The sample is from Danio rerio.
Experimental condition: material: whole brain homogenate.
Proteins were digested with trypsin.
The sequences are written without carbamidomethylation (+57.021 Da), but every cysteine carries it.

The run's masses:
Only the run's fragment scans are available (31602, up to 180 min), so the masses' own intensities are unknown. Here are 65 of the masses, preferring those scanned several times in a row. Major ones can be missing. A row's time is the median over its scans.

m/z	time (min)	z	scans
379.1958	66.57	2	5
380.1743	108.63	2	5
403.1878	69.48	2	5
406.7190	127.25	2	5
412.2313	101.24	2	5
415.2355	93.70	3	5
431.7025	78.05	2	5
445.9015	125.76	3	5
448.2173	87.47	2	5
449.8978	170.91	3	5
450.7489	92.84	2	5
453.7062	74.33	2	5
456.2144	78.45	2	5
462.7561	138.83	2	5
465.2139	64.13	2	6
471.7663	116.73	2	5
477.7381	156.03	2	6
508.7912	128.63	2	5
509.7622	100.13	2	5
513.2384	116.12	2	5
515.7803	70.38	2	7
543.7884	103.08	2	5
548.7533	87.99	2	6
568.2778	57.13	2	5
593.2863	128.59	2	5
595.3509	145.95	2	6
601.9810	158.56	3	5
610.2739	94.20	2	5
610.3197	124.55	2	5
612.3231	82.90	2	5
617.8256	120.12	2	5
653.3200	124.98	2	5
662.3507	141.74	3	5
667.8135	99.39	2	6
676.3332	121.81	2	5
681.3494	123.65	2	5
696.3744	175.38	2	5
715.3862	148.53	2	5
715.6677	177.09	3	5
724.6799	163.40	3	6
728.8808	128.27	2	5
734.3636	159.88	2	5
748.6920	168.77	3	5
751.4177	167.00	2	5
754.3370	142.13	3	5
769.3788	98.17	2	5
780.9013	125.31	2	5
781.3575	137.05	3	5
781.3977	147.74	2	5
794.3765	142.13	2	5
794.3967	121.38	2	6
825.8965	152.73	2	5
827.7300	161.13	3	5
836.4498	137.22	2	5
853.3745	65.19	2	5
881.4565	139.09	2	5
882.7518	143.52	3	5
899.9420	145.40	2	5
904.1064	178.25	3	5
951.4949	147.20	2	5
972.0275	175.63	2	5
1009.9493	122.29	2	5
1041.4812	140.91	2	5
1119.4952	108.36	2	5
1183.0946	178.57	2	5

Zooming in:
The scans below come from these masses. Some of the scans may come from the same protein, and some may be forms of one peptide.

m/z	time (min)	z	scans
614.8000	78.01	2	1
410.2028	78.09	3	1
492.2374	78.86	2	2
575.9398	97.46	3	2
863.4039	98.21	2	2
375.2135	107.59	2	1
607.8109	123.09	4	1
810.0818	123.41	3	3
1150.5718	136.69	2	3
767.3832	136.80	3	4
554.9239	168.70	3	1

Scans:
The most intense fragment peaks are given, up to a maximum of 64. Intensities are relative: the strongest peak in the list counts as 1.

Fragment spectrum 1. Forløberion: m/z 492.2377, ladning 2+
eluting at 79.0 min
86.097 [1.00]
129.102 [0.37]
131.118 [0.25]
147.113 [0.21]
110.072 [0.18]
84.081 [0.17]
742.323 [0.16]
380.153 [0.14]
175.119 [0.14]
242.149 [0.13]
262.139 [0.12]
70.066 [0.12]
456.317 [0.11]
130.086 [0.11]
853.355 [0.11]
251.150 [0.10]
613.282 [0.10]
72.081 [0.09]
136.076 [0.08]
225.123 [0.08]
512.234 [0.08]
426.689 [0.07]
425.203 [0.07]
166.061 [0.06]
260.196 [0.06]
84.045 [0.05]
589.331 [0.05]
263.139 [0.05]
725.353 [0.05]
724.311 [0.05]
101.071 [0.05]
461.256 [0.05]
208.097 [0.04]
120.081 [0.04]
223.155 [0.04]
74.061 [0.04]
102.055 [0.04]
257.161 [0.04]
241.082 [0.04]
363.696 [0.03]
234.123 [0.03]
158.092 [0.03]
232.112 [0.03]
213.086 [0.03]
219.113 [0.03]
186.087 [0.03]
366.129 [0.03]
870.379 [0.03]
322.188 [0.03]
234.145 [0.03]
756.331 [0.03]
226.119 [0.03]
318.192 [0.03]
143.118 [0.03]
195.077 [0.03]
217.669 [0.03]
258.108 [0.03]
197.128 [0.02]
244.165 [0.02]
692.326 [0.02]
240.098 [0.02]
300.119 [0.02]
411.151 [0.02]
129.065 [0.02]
Assigned peaks:
- 86.097: imm. L/I
- 129.102: y1-H2O
- 147.113: y1
- 84.081: imm. K-NH3
- 742.323: y6
- 242.149: b2
- 262.139: y2
- 130.086: y1-NH3
- 853.355: y7-NH3
- 613.282: y5
- 136.076: imm. Y
- 225.123: b2-NH3
- 512.234: y4
- 426.689: y7-H2O^2+
- 425.203: y3
- 84.045: imm. E-H2O
- 724.311: y6-H2O
- 101.071: imm. Q
- 74.061: imm. T
- 102.055: imm. E
- 366.129: int. SYD
- 870.379: y7
- 258.108: int. QE
- 240.098: int. QE-H2O
Interpretation: LQETSYDK [0.99]
From: Translationally-controlled tumor protein homolog (tpt1, Q9DGK4)

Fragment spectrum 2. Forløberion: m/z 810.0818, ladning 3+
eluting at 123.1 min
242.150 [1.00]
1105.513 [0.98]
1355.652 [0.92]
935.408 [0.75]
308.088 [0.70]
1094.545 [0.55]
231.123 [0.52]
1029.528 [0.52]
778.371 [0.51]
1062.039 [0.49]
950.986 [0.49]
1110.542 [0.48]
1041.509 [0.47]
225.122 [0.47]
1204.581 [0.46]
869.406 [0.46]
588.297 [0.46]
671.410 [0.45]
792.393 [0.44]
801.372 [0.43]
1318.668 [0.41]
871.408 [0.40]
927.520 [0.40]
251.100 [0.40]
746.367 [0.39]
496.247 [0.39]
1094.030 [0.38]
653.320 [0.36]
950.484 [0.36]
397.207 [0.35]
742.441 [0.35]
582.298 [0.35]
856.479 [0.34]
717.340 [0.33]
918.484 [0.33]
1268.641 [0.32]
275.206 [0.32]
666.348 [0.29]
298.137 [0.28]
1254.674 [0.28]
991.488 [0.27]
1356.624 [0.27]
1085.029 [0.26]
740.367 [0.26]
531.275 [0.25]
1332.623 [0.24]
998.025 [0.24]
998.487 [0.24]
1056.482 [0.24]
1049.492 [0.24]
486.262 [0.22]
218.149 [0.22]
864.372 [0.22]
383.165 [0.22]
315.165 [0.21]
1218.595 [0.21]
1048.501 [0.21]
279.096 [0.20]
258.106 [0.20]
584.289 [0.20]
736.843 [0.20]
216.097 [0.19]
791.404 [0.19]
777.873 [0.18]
Assigned peaks:
- 242.150: b2
- 1029.528: y19^2+
- 778.371: b14-NH3^2+
- 1062.039: y20-CH4SO^2+
- 950.986: y17^2+ M+1
- 1110.542: b10
- 225.122: b2-NH3
- 1204.581: y11-NH3
- 671.410: y6
- 1318.668: y12
- 927.520: y9
- 1094.030: y20^2+
- 950.484: y17^2+
- 397.207: int. PAEV
- 742.441: y7
- 582.298: int. PNRVD
- 856.479: y8
- 717.340: y13^2+
- 918.484: y17-CH4SO^2+
- 275.206: y2
- 298.137: int. PAE
- 1254.674: y12-CH4SO
- 1085.029: y20-H2O^2+
- 740.367: b7
- 777.873: b14-H2O^2+
Interpretation: LQESAPNRVDPFM[Oxidation]ANAPAEVKK [0.90]
From: Translationally-controlled tumor protein homolog (tpt1, Q9DGK4)
Probably mixed in: GAGTGGLGLAM[Oxidation]EGPSEAK [z=2] - y2 218.149, y5 531.275, y6 588.297, y8 864.372, y9 935.408, y11 1105.513, y12 1218.595

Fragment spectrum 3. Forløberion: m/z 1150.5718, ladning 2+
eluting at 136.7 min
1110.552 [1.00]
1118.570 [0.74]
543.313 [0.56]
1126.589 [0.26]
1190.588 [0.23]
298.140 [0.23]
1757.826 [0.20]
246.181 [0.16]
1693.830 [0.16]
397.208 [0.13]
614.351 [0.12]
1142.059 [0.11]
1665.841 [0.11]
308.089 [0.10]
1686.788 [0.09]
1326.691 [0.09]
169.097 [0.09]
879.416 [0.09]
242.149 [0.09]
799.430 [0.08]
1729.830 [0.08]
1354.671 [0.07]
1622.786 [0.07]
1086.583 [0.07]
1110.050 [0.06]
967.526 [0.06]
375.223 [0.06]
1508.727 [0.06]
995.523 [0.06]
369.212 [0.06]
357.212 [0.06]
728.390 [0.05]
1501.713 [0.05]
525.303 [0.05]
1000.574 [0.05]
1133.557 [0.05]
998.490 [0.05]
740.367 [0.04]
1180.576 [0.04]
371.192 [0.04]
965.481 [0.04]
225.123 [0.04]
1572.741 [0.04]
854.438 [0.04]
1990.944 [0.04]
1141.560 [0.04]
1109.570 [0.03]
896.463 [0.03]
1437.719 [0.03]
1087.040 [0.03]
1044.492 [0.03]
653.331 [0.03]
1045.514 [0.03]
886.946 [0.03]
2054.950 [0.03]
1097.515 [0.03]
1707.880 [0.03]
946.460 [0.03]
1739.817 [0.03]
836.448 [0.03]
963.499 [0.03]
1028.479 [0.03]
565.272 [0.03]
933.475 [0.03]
Against scan 2, this peptide measures about 128.09 Da lighter. Shared peaks include that scan's b2, b7 and b10. Shifted by that mass: scan 2's y6 to 543.313 (y5 here), y7 to 614.351 (y6 here), y8 to 728.390 (y7 here), y9 to 799.430 (y8 here), y12 to 1190.588 (y11 here).
Assigned peaks:
- 1110.552: b10
- 1118.570: precursor-CH4SO^2+
- 543.313: y5
- 1126.589: y11-CH4SO
- 1190.588: y11
- 298.140: int. PAE
- 1757.826: b16
- 246.181: y2
- 1693.830: b16-CH4SO
- 397.208: int. PAEV
- 614.351: y6
- 1142.059: precursor-NH3^2+
- 1686.788: b15
- 169.097: int. AP
- 879.416: b16^2+
- 242.149: b2
- 799.430: y8
- 1729.830: a16
- 1354.671: b12
- 1622.786: b15-CH4SO
- 967.526: a9
- 375.223: y3
- 995.523: b9
- 357.212: y3-H2O
- 728.390: y7
- 1501.713: b13
- 525.303: y5-H2O
- 740.367: b7
- 371.192: b3
- 965.481: y18^2+
- 225.123: b2-NH3
- 1572.741: b14
- 1141.560: precursor-H2O^2+
- 896.463: b8
- 1437.719: b13-CH4SO
- 2054.950: b19
- 1707.880: y16-CH4SO
- 946.460: y9
- 1739.817: b16-H2O
- 933.475: y18-CH4SO^2+
Interpretation: LQESAPNRVDPFM[Oxidation]ANAPAEVK [0.99]
From: Translationally-controlled tumor protein homolog (tpt1, Q9DGK4)

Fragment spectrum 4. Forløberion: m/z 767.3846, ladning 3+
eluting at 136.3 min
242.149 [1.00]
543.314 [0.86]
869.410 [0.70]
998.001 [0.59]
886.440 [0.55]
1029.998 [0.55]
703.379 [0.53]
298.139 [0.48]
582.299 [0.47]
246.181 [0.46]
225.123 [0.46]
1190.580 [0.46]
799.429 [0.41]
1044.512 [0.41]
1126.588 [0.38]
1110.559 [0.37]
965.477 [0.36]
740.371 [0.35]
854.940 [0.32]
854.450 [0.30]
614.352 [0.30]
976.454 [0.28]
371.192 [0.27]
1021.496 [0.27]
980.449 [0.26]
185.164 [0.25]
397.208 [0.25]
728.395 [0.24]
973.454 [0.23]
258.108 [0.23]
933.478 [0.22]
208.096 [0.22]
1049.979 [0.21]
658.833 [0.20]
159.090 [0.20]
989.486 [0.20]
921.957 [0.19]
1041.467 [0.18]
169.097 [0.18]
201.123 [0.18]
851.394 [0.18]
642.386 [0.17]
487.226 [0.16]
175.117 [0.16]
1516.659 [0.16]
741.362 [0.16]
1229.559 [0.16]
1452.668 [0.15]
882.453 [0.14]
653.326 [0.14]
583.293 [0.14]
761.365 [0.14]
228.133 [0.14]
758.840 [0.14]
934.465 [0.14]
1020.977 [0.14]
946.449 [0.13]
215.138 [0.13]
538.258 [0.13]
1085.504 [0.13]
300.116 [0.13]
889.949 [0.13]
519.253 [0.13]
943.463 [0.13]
Same neutral mass as scan 3, at another charge and at about the same time. Recurring here: that scan's b10, y2, y5, y6, y7, y8, y11 and y18^2+.
Assigned peaks:
- 242.149: b2
- 543.314: y5
- 998.001: y19-CH4SO^2+
- 886.440: y16^2+
- 1029.998: y19^2+
- 298.139: int. PAE
- 582.299: int. PNRVD
- 246.181: y2
- 225.123: b2-NH3
- 1190.580: y11
- 799.429: y8
- 1126.588: y11-CH4SO
- 1110.559: b10
- 965.477: y18^2+
- 854.450: y16-CH4SO^2+
- 614.352: y6
- 371.192: b3
- 1021.496: y19-NH3^2+
- 397.208: int. PAEV
- 728.395: y7
- 258.108: int. QE
- 933.478: y18-CH4SO^2+
- 921.957: y17^2+
- 169.097: int. AP
- 538.258: y10-H2O^2+
- 1085.504: y20-NH3^2+
Interpretation: LQESAPNRVDPFM[Oxidation]ANAPAEVK [0.99]
From: Translationally-controlled tumor protein homolog (tpt1, Q9DGK4)

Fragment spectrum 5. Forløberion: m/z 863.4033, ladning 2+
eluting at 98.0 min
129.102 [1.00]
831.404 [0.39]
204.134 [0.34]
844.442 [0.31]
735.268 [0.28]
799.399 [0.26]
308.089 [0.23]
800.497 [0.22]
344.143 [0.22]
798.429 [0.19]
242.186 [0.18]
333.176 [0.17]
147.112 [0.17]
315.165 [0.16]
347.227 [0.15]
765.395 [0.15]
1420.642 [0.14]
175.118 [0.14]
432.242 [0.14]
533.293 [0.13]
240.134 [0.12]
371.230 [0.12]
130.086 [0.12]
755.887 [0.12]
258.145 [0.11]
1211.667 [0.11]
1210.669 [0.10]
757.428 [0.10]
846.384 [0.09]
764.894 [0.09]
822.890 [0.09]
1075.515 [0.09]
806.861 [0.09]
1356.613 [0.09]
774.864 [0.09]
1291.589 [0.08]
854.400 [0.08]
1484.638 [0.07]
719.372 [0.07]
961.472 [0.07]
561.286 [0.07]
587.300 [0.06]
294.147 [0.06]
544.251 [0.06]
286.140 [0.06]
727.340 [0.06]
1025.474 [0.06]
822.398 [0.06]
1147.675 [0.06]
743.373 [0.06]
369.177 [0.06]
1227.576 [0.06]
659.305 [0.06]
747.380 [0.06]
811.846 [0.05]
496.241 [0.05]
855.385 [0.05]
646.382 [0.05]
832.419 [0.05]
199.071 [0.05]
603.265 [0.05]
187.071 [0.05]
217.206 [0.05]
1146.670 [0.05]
Assigned peaks:
- 129.102: y1-H2O
- 831.404: precursor-CH4SO^2+
- 204.134: y2
- 242.186: b2
- 333.176: y3
- 147.112: y1
- 315.165: y3-H2O
- 432.242: y4
- 371.230: b3
- 130.086: y1-NH3
- 806.861: y14^2+
- 774.864: y14-CH4SO^2+
- 854.400: precursor-H2O^2+
- 561.286: y5
- 587.300: b5
- 286.140: int. VEG
Interpretation: IKESENGM[Oxidation]M[Oxidation]LEVEGK [0.99]
From: Translationally-controlled tumor protein homolog (tpt1, Q9DGK4)

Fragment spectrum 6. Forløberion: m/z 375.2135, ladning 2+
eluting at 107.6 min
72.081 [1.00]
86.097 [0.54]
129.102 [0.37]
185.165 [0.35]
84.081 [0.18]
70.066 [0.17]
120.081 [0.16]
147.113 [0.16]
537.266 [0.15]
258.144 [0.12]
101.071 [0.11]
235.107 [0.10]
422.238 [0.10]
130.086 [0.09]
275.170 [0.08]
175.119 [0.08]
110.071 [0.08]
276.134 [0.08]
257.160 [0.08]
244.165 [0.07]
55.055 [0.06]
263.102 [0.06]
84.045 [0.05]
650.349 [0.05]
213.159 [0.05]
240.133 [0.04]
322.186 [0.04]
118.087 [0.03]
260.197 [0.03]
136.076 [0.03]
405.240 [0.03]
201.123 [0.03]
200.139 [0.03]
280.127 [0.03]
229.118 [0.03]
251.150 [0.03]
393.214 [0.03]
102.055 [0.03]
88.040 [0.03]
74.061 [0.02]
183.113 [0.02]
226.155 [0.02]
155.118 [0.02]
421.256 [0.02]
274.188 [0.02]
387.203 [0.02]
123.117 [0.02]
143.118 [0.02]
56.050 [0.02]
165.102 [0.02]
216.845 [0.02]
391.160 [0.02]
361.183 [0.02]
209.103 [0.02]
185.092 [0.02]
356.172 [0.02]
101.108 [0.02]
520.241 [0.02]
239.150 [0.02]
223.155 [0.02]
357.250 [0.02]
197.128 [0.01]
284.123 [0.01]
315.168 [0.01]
Assigned peaks:
- 72.081: imm. V
- 86.097: imm. L/I
- 129.102: y1-H2O
- 185.165: a2
- 84.081: imm. K-NH3
- 147.113: y1
- 537.266: y5
- 258.144: int. ISG
- 130.086: y1-NH3
- 650.349: y6
- 213.159: b2
- 240.133: int. ISG-H2O
- 201.123: int. IS
- 393.214: y3
- 183.113: int. IS-H2O
- 391.160: int. SGM[Oxidation]V
- 101.108: imm. K
- 520.241: y5-NH3
Interpretation: VISGM[Oxidation]VK [0.40] or anything else [0.60]
From: Nucleolar complex protein 3 homolog (noc3l, Q6DRN3), if the peptide is right

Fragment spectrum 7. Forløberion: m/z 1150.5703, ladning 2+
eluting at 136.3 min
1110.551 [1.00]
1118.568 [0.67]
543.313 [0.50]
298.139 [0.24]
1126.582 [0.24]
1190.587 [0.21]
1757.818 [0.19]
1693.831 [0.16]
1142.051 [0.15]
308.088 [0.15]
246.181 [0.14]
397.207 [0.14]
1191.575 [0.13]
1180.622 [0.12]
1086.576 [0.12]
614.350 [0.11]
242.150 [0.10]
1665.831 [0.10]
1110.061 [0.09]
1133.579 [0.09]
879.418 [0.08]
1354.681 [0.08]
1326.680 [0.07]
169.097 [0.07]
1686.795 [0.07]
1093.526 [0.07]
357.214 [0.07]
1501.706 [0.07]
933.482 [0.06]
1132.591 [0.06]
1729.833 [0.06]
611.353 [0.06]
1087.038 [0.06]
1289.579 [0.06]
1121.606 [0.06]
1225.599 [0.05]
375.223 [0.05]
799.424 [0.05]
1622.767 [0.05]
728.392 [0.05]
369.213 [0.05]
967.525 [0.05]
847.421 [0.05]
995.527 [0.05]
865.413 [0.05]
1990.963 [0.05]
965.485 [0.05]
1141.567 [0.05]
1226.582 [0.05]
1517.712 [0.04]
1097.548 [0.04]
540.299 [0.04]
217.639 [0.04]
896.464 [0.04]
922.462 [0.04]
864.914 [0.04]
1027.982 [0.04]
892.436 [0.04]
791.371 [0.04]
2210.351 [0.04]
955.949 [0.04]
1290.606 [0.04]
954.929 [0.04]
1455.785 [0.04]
Same precursor as scan 3 and at about the same time. Shared peaks include that scan's y2, y3, y5, y6, y7, y8, y11 and y18^2+.
Assigned peaks:
- 1110.551: b10
- 1118.568: precursor-CH4SO^2+
- 543.313: y5
- 298.139: int. PAE
- 1126.582: y11-CH4SO
- 1190.587: y11
- 1757.818: b16
- 1693.831: b16-CH4SO
- 1142.051: precursor-NH3^2+
- 246.181: y2
- 397.207: int. PAEV
- 614.350: y6
- 242.150: b2
- 879.418: b16^2+
- 1354.681: b12
- 1326.680: a12
- 169.097: int. AP
- 1686.795: b15
- 1093.526: y10
- 357.214: y3-H2O
- 1501.706: b13
- 933.482: y18-CH4SO^2+
- 1729.833: a16
- 375.223: y3
- 799.424: y8
- 728.392: y7
- 967.525: a9
- 995.527: b9
- 1990.963: b19-CH4SO
- 965.485: y18^2+
- 1141.567: precursor-H2O^2+
- 896.464: b8
- 1027.982: b19^2+
Interpretation: LQESAPNRVDPFM[Oxidation]ANAPAEVK [0.99]
From: Translationally-controlled tumor protein homolog (tpt1, Q9DGK4)

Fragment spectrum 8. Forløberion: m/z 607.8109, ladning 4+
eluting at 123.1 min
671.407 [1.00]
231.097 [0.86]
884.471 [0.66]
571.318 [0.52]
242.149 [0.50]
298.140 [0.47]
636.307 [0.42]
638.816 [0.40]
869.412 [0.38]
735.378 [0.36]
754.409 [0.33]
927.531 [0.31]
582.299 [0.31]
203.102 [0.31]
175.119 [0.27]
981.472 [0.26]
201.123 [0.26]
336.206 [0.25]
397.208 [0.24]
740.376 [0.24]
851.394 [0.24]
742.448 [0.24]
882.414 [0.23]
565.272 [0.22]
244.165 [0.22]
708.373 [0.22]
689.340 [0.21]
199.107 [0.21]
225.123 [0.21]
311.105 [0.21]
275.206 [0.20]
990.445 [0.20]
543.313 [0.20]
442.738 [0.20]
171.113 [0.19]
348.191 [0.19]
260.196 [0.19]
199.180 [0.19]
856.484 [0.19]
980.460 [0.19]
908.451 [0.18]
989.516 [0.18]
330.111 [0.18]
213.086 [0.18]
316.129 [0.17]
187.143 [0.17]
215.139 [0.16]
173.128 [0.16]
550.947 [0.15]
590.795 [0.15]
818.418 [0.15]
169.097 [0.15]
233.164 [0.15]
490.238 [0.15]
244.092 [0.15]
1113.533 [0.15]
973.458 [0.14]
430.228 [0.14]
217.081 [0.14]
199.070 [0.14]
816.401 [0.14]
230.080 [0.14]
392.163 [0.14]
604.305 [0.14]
The same neutral mass as scan 2, in a different charge state and at about the same time. Recurring here: that scan's b2, y2, y6, y7, y8 and y9.
Assigned peaks:
- 671.407: y6
- 242.149: b2
- 927.531: y9
- 336.206: y6^2+
- 742.448: y7
- 225.123: b2-NH3
- 275.206: y2
- 856.484: y8
- 604.305: b11^2+
Interpretation: LQESAPNRVDPFM[Oxidation]ANAPAEVKK [0.90]
From: Translationally-controlled tumor protein homolog (tpt1, Q9DGK4)

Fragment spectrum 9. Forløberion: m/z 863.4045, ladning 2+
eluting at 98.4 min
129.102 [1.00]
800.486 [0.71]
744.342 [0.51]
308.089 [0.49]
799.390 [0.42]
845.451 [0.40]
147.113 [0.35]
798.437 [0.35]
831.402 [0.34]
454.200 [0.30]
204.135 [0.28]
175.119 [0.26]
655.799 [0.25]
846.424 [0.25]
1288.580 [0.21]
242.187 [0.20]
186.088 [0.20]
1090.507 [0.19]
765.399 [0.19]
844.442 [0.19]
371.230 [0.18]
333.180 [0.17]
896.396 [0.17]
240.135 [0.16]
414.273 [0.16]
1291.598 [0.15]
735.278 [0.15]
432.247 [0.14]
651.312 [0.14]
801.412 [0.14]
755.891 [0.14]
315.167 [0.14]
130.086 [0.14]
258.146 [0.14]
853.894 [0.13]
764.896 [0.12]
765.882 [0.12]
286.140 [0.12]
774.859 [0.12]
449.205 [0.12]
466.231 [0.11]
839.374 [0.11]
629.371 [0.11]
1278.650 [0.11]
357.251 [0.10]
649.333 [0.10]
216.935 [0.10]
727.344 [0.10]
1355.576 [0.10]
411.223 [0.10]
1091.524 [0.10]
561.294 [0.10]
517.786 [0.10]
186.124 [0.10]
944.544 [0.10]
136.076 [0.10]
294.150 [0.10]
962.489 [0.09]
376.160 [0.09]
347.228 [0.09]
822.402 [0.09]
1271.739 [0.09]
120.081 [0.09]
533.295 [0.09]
The same precursor as scan 5 and at about the same time. The peaks in common include that scan's b2, b3, y1, y2, y3, y4 and y5.
Assigned peaks:
- 129.102: y1-H2O
- 147.113: y1
- 204.135: y2
- 242.187: b2
- 371.230: b3
- 333.180: y3
- 432.247: y4
- 315.167: y3-H2O
- 130.086: y1-NH3
- 1355.576: y12
- 561.294: y5
- 186.124: y2-H2O
Interpretation: IKESENGM[Oxidation]M[Oxidation]LEVEGK [0.90]
From: Translationally-controlled tumor protein homolog (tpt1, Q9DGK4)

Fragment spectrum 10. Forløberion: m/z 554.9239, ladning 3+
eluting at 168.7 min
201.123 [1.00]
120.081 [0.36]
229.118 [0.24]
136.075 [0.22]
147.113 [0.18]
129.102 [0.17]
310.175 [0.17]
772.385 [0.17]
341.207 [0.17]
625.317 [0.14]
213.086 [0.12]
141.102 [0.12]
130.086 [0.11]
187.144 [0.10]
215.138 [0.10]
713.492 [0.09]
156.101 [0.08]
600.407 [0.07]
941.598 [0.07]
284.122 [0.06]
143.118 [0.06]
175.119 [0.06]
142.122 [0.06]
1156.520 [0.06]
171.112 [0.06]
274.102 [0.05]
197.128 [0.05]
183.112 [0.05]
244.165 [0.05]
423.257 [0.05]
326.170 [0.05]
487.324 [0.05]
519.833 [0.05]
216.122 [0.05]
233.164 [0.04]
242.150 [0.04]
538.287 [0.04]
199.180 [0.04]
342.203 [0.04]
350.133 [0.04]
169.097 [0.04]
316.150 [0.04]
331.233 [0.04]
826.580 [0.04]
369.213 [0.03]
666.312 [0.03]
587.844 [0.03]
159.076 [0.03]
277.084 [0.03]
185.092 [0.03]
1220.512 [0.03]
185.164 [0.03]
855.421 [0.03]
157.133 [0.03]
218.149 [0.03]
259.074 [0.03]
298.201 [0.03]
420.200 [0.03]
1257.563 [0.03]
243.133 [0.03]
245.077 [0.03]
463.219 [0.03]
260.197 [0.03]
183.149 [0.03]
Assigned peaks:
- 201.123: a2
- 120.081: imm. F
- 229.118: b2
- 136.075: imm. Y
- 147.113: y1
- 129.102: y1-H2O
- 310.175: y2
- 772.385: y6
- 625.317: y5
- 130.086: y1-NH3
- 187.144: int. IT-CO
- 215.138: int. IT
- 1156.520: y10-CH4SO
- 274.102: int. TGD
- 197.128: int. IT-H2O
- 423.257: y3
- 538.287: y4
- 342.203: b3
- 350.133: int. FSD
- 316.150: int. SDI
- 159.076: int. TG
- 277.084: int. EM[Oxidation]
- 1220.512: y10
- 855.421: y7-CH4SO
- 259.074: int. EM[Oxidation]-H2O
- 1257.563: y11-CH4SO
- 245.077: int. DE
- 463.219: int. FSDI
Interpretation: DIITGDEM[Oxidation]FSDIYK [0.99]
From: Translationally-controlled tumor protein homolog (tpt1, Q9DGK4)

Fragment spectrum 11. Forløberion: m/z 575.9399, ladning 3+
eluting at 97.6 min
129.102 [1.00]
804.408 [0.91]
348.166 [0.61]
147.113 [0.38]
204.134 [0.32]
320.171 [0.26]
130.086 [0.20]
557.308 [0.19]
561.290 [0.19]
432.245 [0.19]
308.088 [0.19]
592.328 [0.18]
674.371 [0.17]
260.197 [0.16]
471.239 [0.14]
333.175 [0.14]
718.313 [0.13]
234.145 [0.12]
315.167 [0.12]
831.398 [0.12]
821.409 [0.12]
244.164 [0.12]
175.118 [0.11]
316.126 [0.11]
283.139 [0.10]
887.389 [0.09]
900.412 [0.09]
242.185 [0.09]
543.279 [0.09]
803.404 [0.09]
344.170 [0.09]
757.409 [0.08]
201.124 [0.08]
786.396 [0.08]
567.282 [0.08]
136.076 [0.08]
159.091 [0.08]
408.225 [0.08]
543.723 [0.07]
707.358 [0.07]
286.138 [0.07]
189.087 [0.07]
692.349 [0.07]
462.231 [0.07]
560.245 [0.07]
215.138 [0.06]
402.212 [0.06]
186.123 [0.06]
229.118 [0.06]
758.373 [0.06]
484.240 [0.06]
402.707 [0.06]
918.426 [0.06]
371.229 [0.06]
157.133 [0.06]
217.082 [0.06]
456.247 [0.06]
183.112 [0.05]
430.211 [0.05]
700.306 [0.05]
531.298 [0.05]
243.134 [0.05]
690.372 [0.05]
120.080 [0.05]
Same neutral mass as scan 9, at another charge. The peaks in common include that scan's b2, b3, y1, y2, y3, y4 and y5.
Assigned peaks:
- 129.102: y1-H2O
- 147.113: y1
- 204.134: y2
- 130.086: y1-NH3
- 561.290: y5
- 432.245: y4
- 674.371: y6
- 333.175: y3
- 315.167: y3-H2O
- 821.409: y7
- 887.389: b8-H2O
- 242.185: b2
- 543.279: y5-H2O
- 803.404: y7-H2O
- 757.409: y7-CH4SO
- 286.138: int. VEG
- 186.123: y2-H2O
- 758.373: b7
- 371.229: b3
Interpretation: IKESENGM[Oxidation]M[Oxidation]LEVEGK [0.99]
From: Translationally-controlled tumor protein homolog (tpt1, Q9DGK4)

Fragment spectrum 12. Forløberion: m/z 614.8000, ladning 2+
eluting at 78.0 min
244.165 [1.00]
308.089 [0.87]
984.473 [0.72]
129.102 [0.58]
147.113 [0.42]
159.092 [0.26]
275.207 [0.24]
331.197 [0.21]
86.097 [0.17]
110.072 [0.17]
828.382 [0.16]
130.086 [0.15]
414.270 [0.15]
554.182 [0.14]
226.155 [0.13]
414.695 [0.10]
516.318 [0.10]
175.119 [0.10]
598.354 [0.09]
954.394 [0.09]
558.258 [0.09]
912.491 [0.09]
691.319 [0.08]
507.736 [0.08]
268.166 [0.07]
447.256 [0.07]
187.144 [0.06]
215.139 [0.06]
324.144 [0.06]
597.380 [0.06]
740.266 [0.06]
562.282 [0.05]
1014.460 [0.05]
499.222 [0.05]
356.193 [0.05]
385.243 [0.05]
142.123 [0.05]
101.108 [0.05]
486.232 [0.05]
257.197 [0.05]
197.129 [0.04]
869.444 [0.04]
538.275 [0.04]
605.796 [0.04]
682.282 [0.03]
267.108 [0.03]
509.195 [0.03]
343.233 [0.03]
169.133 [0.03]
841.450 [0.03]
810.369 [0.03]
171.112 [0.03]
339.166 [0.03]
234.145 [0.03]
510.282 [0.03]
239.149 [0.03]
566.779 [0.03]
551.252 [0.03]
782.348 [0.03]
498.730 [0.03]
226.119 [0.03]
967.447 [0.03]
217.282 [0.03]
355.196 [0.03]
Assigned peaks:
- 129.102: y1-H2O
- 147.113: y1
- 159.092: imm. W
- 275.207: y2
- 86.097: imm. L/I
- 110.072: imm. H
- 828.382: y7
- 130.086: y1-NH3
- 414.695: y7^2+
- 954.394: b8
- 558.258: y9^2+
- 691.319: y6
- 507.736: y8^2+
- 447.256: y4
- 187.144: a2
- 215.139: b2
- 562.282: y5
- 1014.460: y8
- 499.222: y8-NH3^2+
- 101.108: imm. K
- 257.197: y2-H2O
- 197.129: b2-H2O
- 538.275: b4
- 605.796: precursor-H2O^2+
- 810.369: y7-H2O
- 510.282: a4
- 782.348: b6
- 498.730: y8-H2O^2+
Interpretation: LTWHEDGDKK [0.99]
From: Chromobox protein homolog 5 isoform X1 (cbx5, A0AC58IK64)

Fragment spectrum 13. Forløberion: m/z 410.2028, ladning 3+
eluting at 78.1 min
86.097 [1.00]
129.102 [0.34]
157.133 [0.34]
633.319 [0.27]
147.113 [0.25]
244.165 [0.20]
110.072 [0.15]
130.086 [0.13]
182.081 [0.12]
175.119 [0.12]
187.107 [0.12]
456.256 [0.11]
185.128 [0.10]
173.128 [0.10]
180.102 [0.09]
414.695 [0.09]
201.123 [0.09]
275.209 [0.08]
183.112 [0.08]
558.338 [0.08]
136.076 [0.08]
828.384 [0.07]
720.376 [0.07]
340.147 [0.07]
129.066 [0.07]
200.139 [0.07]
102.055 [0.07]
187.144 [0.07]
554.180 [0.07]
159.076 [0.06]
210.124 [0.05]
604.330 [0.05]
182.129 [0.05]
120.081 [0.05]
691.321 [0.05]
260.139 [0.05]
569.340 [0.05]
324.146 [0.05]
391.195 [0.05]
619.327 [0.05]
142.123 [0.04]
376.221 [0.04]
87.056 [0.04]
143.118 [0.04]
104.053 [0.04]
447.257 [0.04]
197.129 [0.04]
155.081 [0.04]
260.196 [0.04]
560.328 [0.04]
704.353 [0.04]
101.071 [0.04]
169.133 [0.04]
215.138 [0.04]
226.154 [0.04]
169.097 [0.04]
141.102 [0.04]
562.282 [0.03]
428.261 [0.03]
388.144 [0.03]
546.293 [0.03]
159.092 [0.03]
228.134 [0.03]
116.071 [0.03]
The same neutral mass as scan 12, in a different charge state and at about the same time. Shared peaks include that scan's b2, y1, y2, y4, y5, y6, y7 and y7^2+.
Assigned peaks:
- 86.097: imm. L/I
- 129.102: y1-H2O
- 147.113: y1
- 110.072: imm. H
- 130.086: y1-NH3
- 187.107: y3-NH3^2+
- 414.695: y7^2+
- 275.209: y2
- 828.384: y7
- 102.055: imm. E
- 187.144: a2
- 691.321: y6
- 447.257: y4
- 197.129: b2-H2O
- 215.138: b2
- 562.282: y5
- 159.092: imm. W
Interpretation: LTWHEDGDKK [0.99]
From: Chromobox protein homolog 5 isoform X1 (cbx5, A0AC58IK64)

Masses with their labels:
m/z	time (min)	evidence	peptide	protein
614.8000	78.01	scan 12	LTWHEDGDKK	cbx5
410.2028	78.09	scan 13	LTWHEDGDKK	cbx5
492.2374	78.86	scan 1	LQETSYDK	tpt1
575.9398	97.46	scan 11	IKESENGM[Oxidation]M[Oxidation]LEVEGK	tpt1
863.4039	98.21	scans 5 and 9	IKESENGM[Oxidation]M[Oxidation]LEVEGK	tpt1
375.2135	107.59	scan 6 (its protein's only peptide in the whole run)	VISGM[Oxidation]VK (only a guess)	noc3l, if the peptide is right (rests on one peptide)
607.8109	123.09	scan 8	LQESAPNRVDPFM[Oxidation]ANAPAEVKK	tpt1
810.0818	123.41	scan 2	LQESAPNRVDPFM[Oxidation]ANAPAEVKK	tpt1
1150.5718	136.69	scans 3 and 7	LQESAPNRVDPFM[Oxidation]ANAPAEVK	tpt1
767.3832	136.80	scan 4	LQESAPNRVDPFM[Oxidation]ANAPAEVK	tpt1
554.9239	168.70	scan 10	DIITGDEM[Oxidation]FSDIYK	tpt1

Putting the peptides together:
- Scans 1, 2, 3, 4, 5, 7, 8, 9, 10 and 11: 5 peptides of Translationally-controlled tumor protein homolog (tpt1, Q9DGK4). These scans cover residues 6-34, 77-84 and 102-123 of its 171 residues.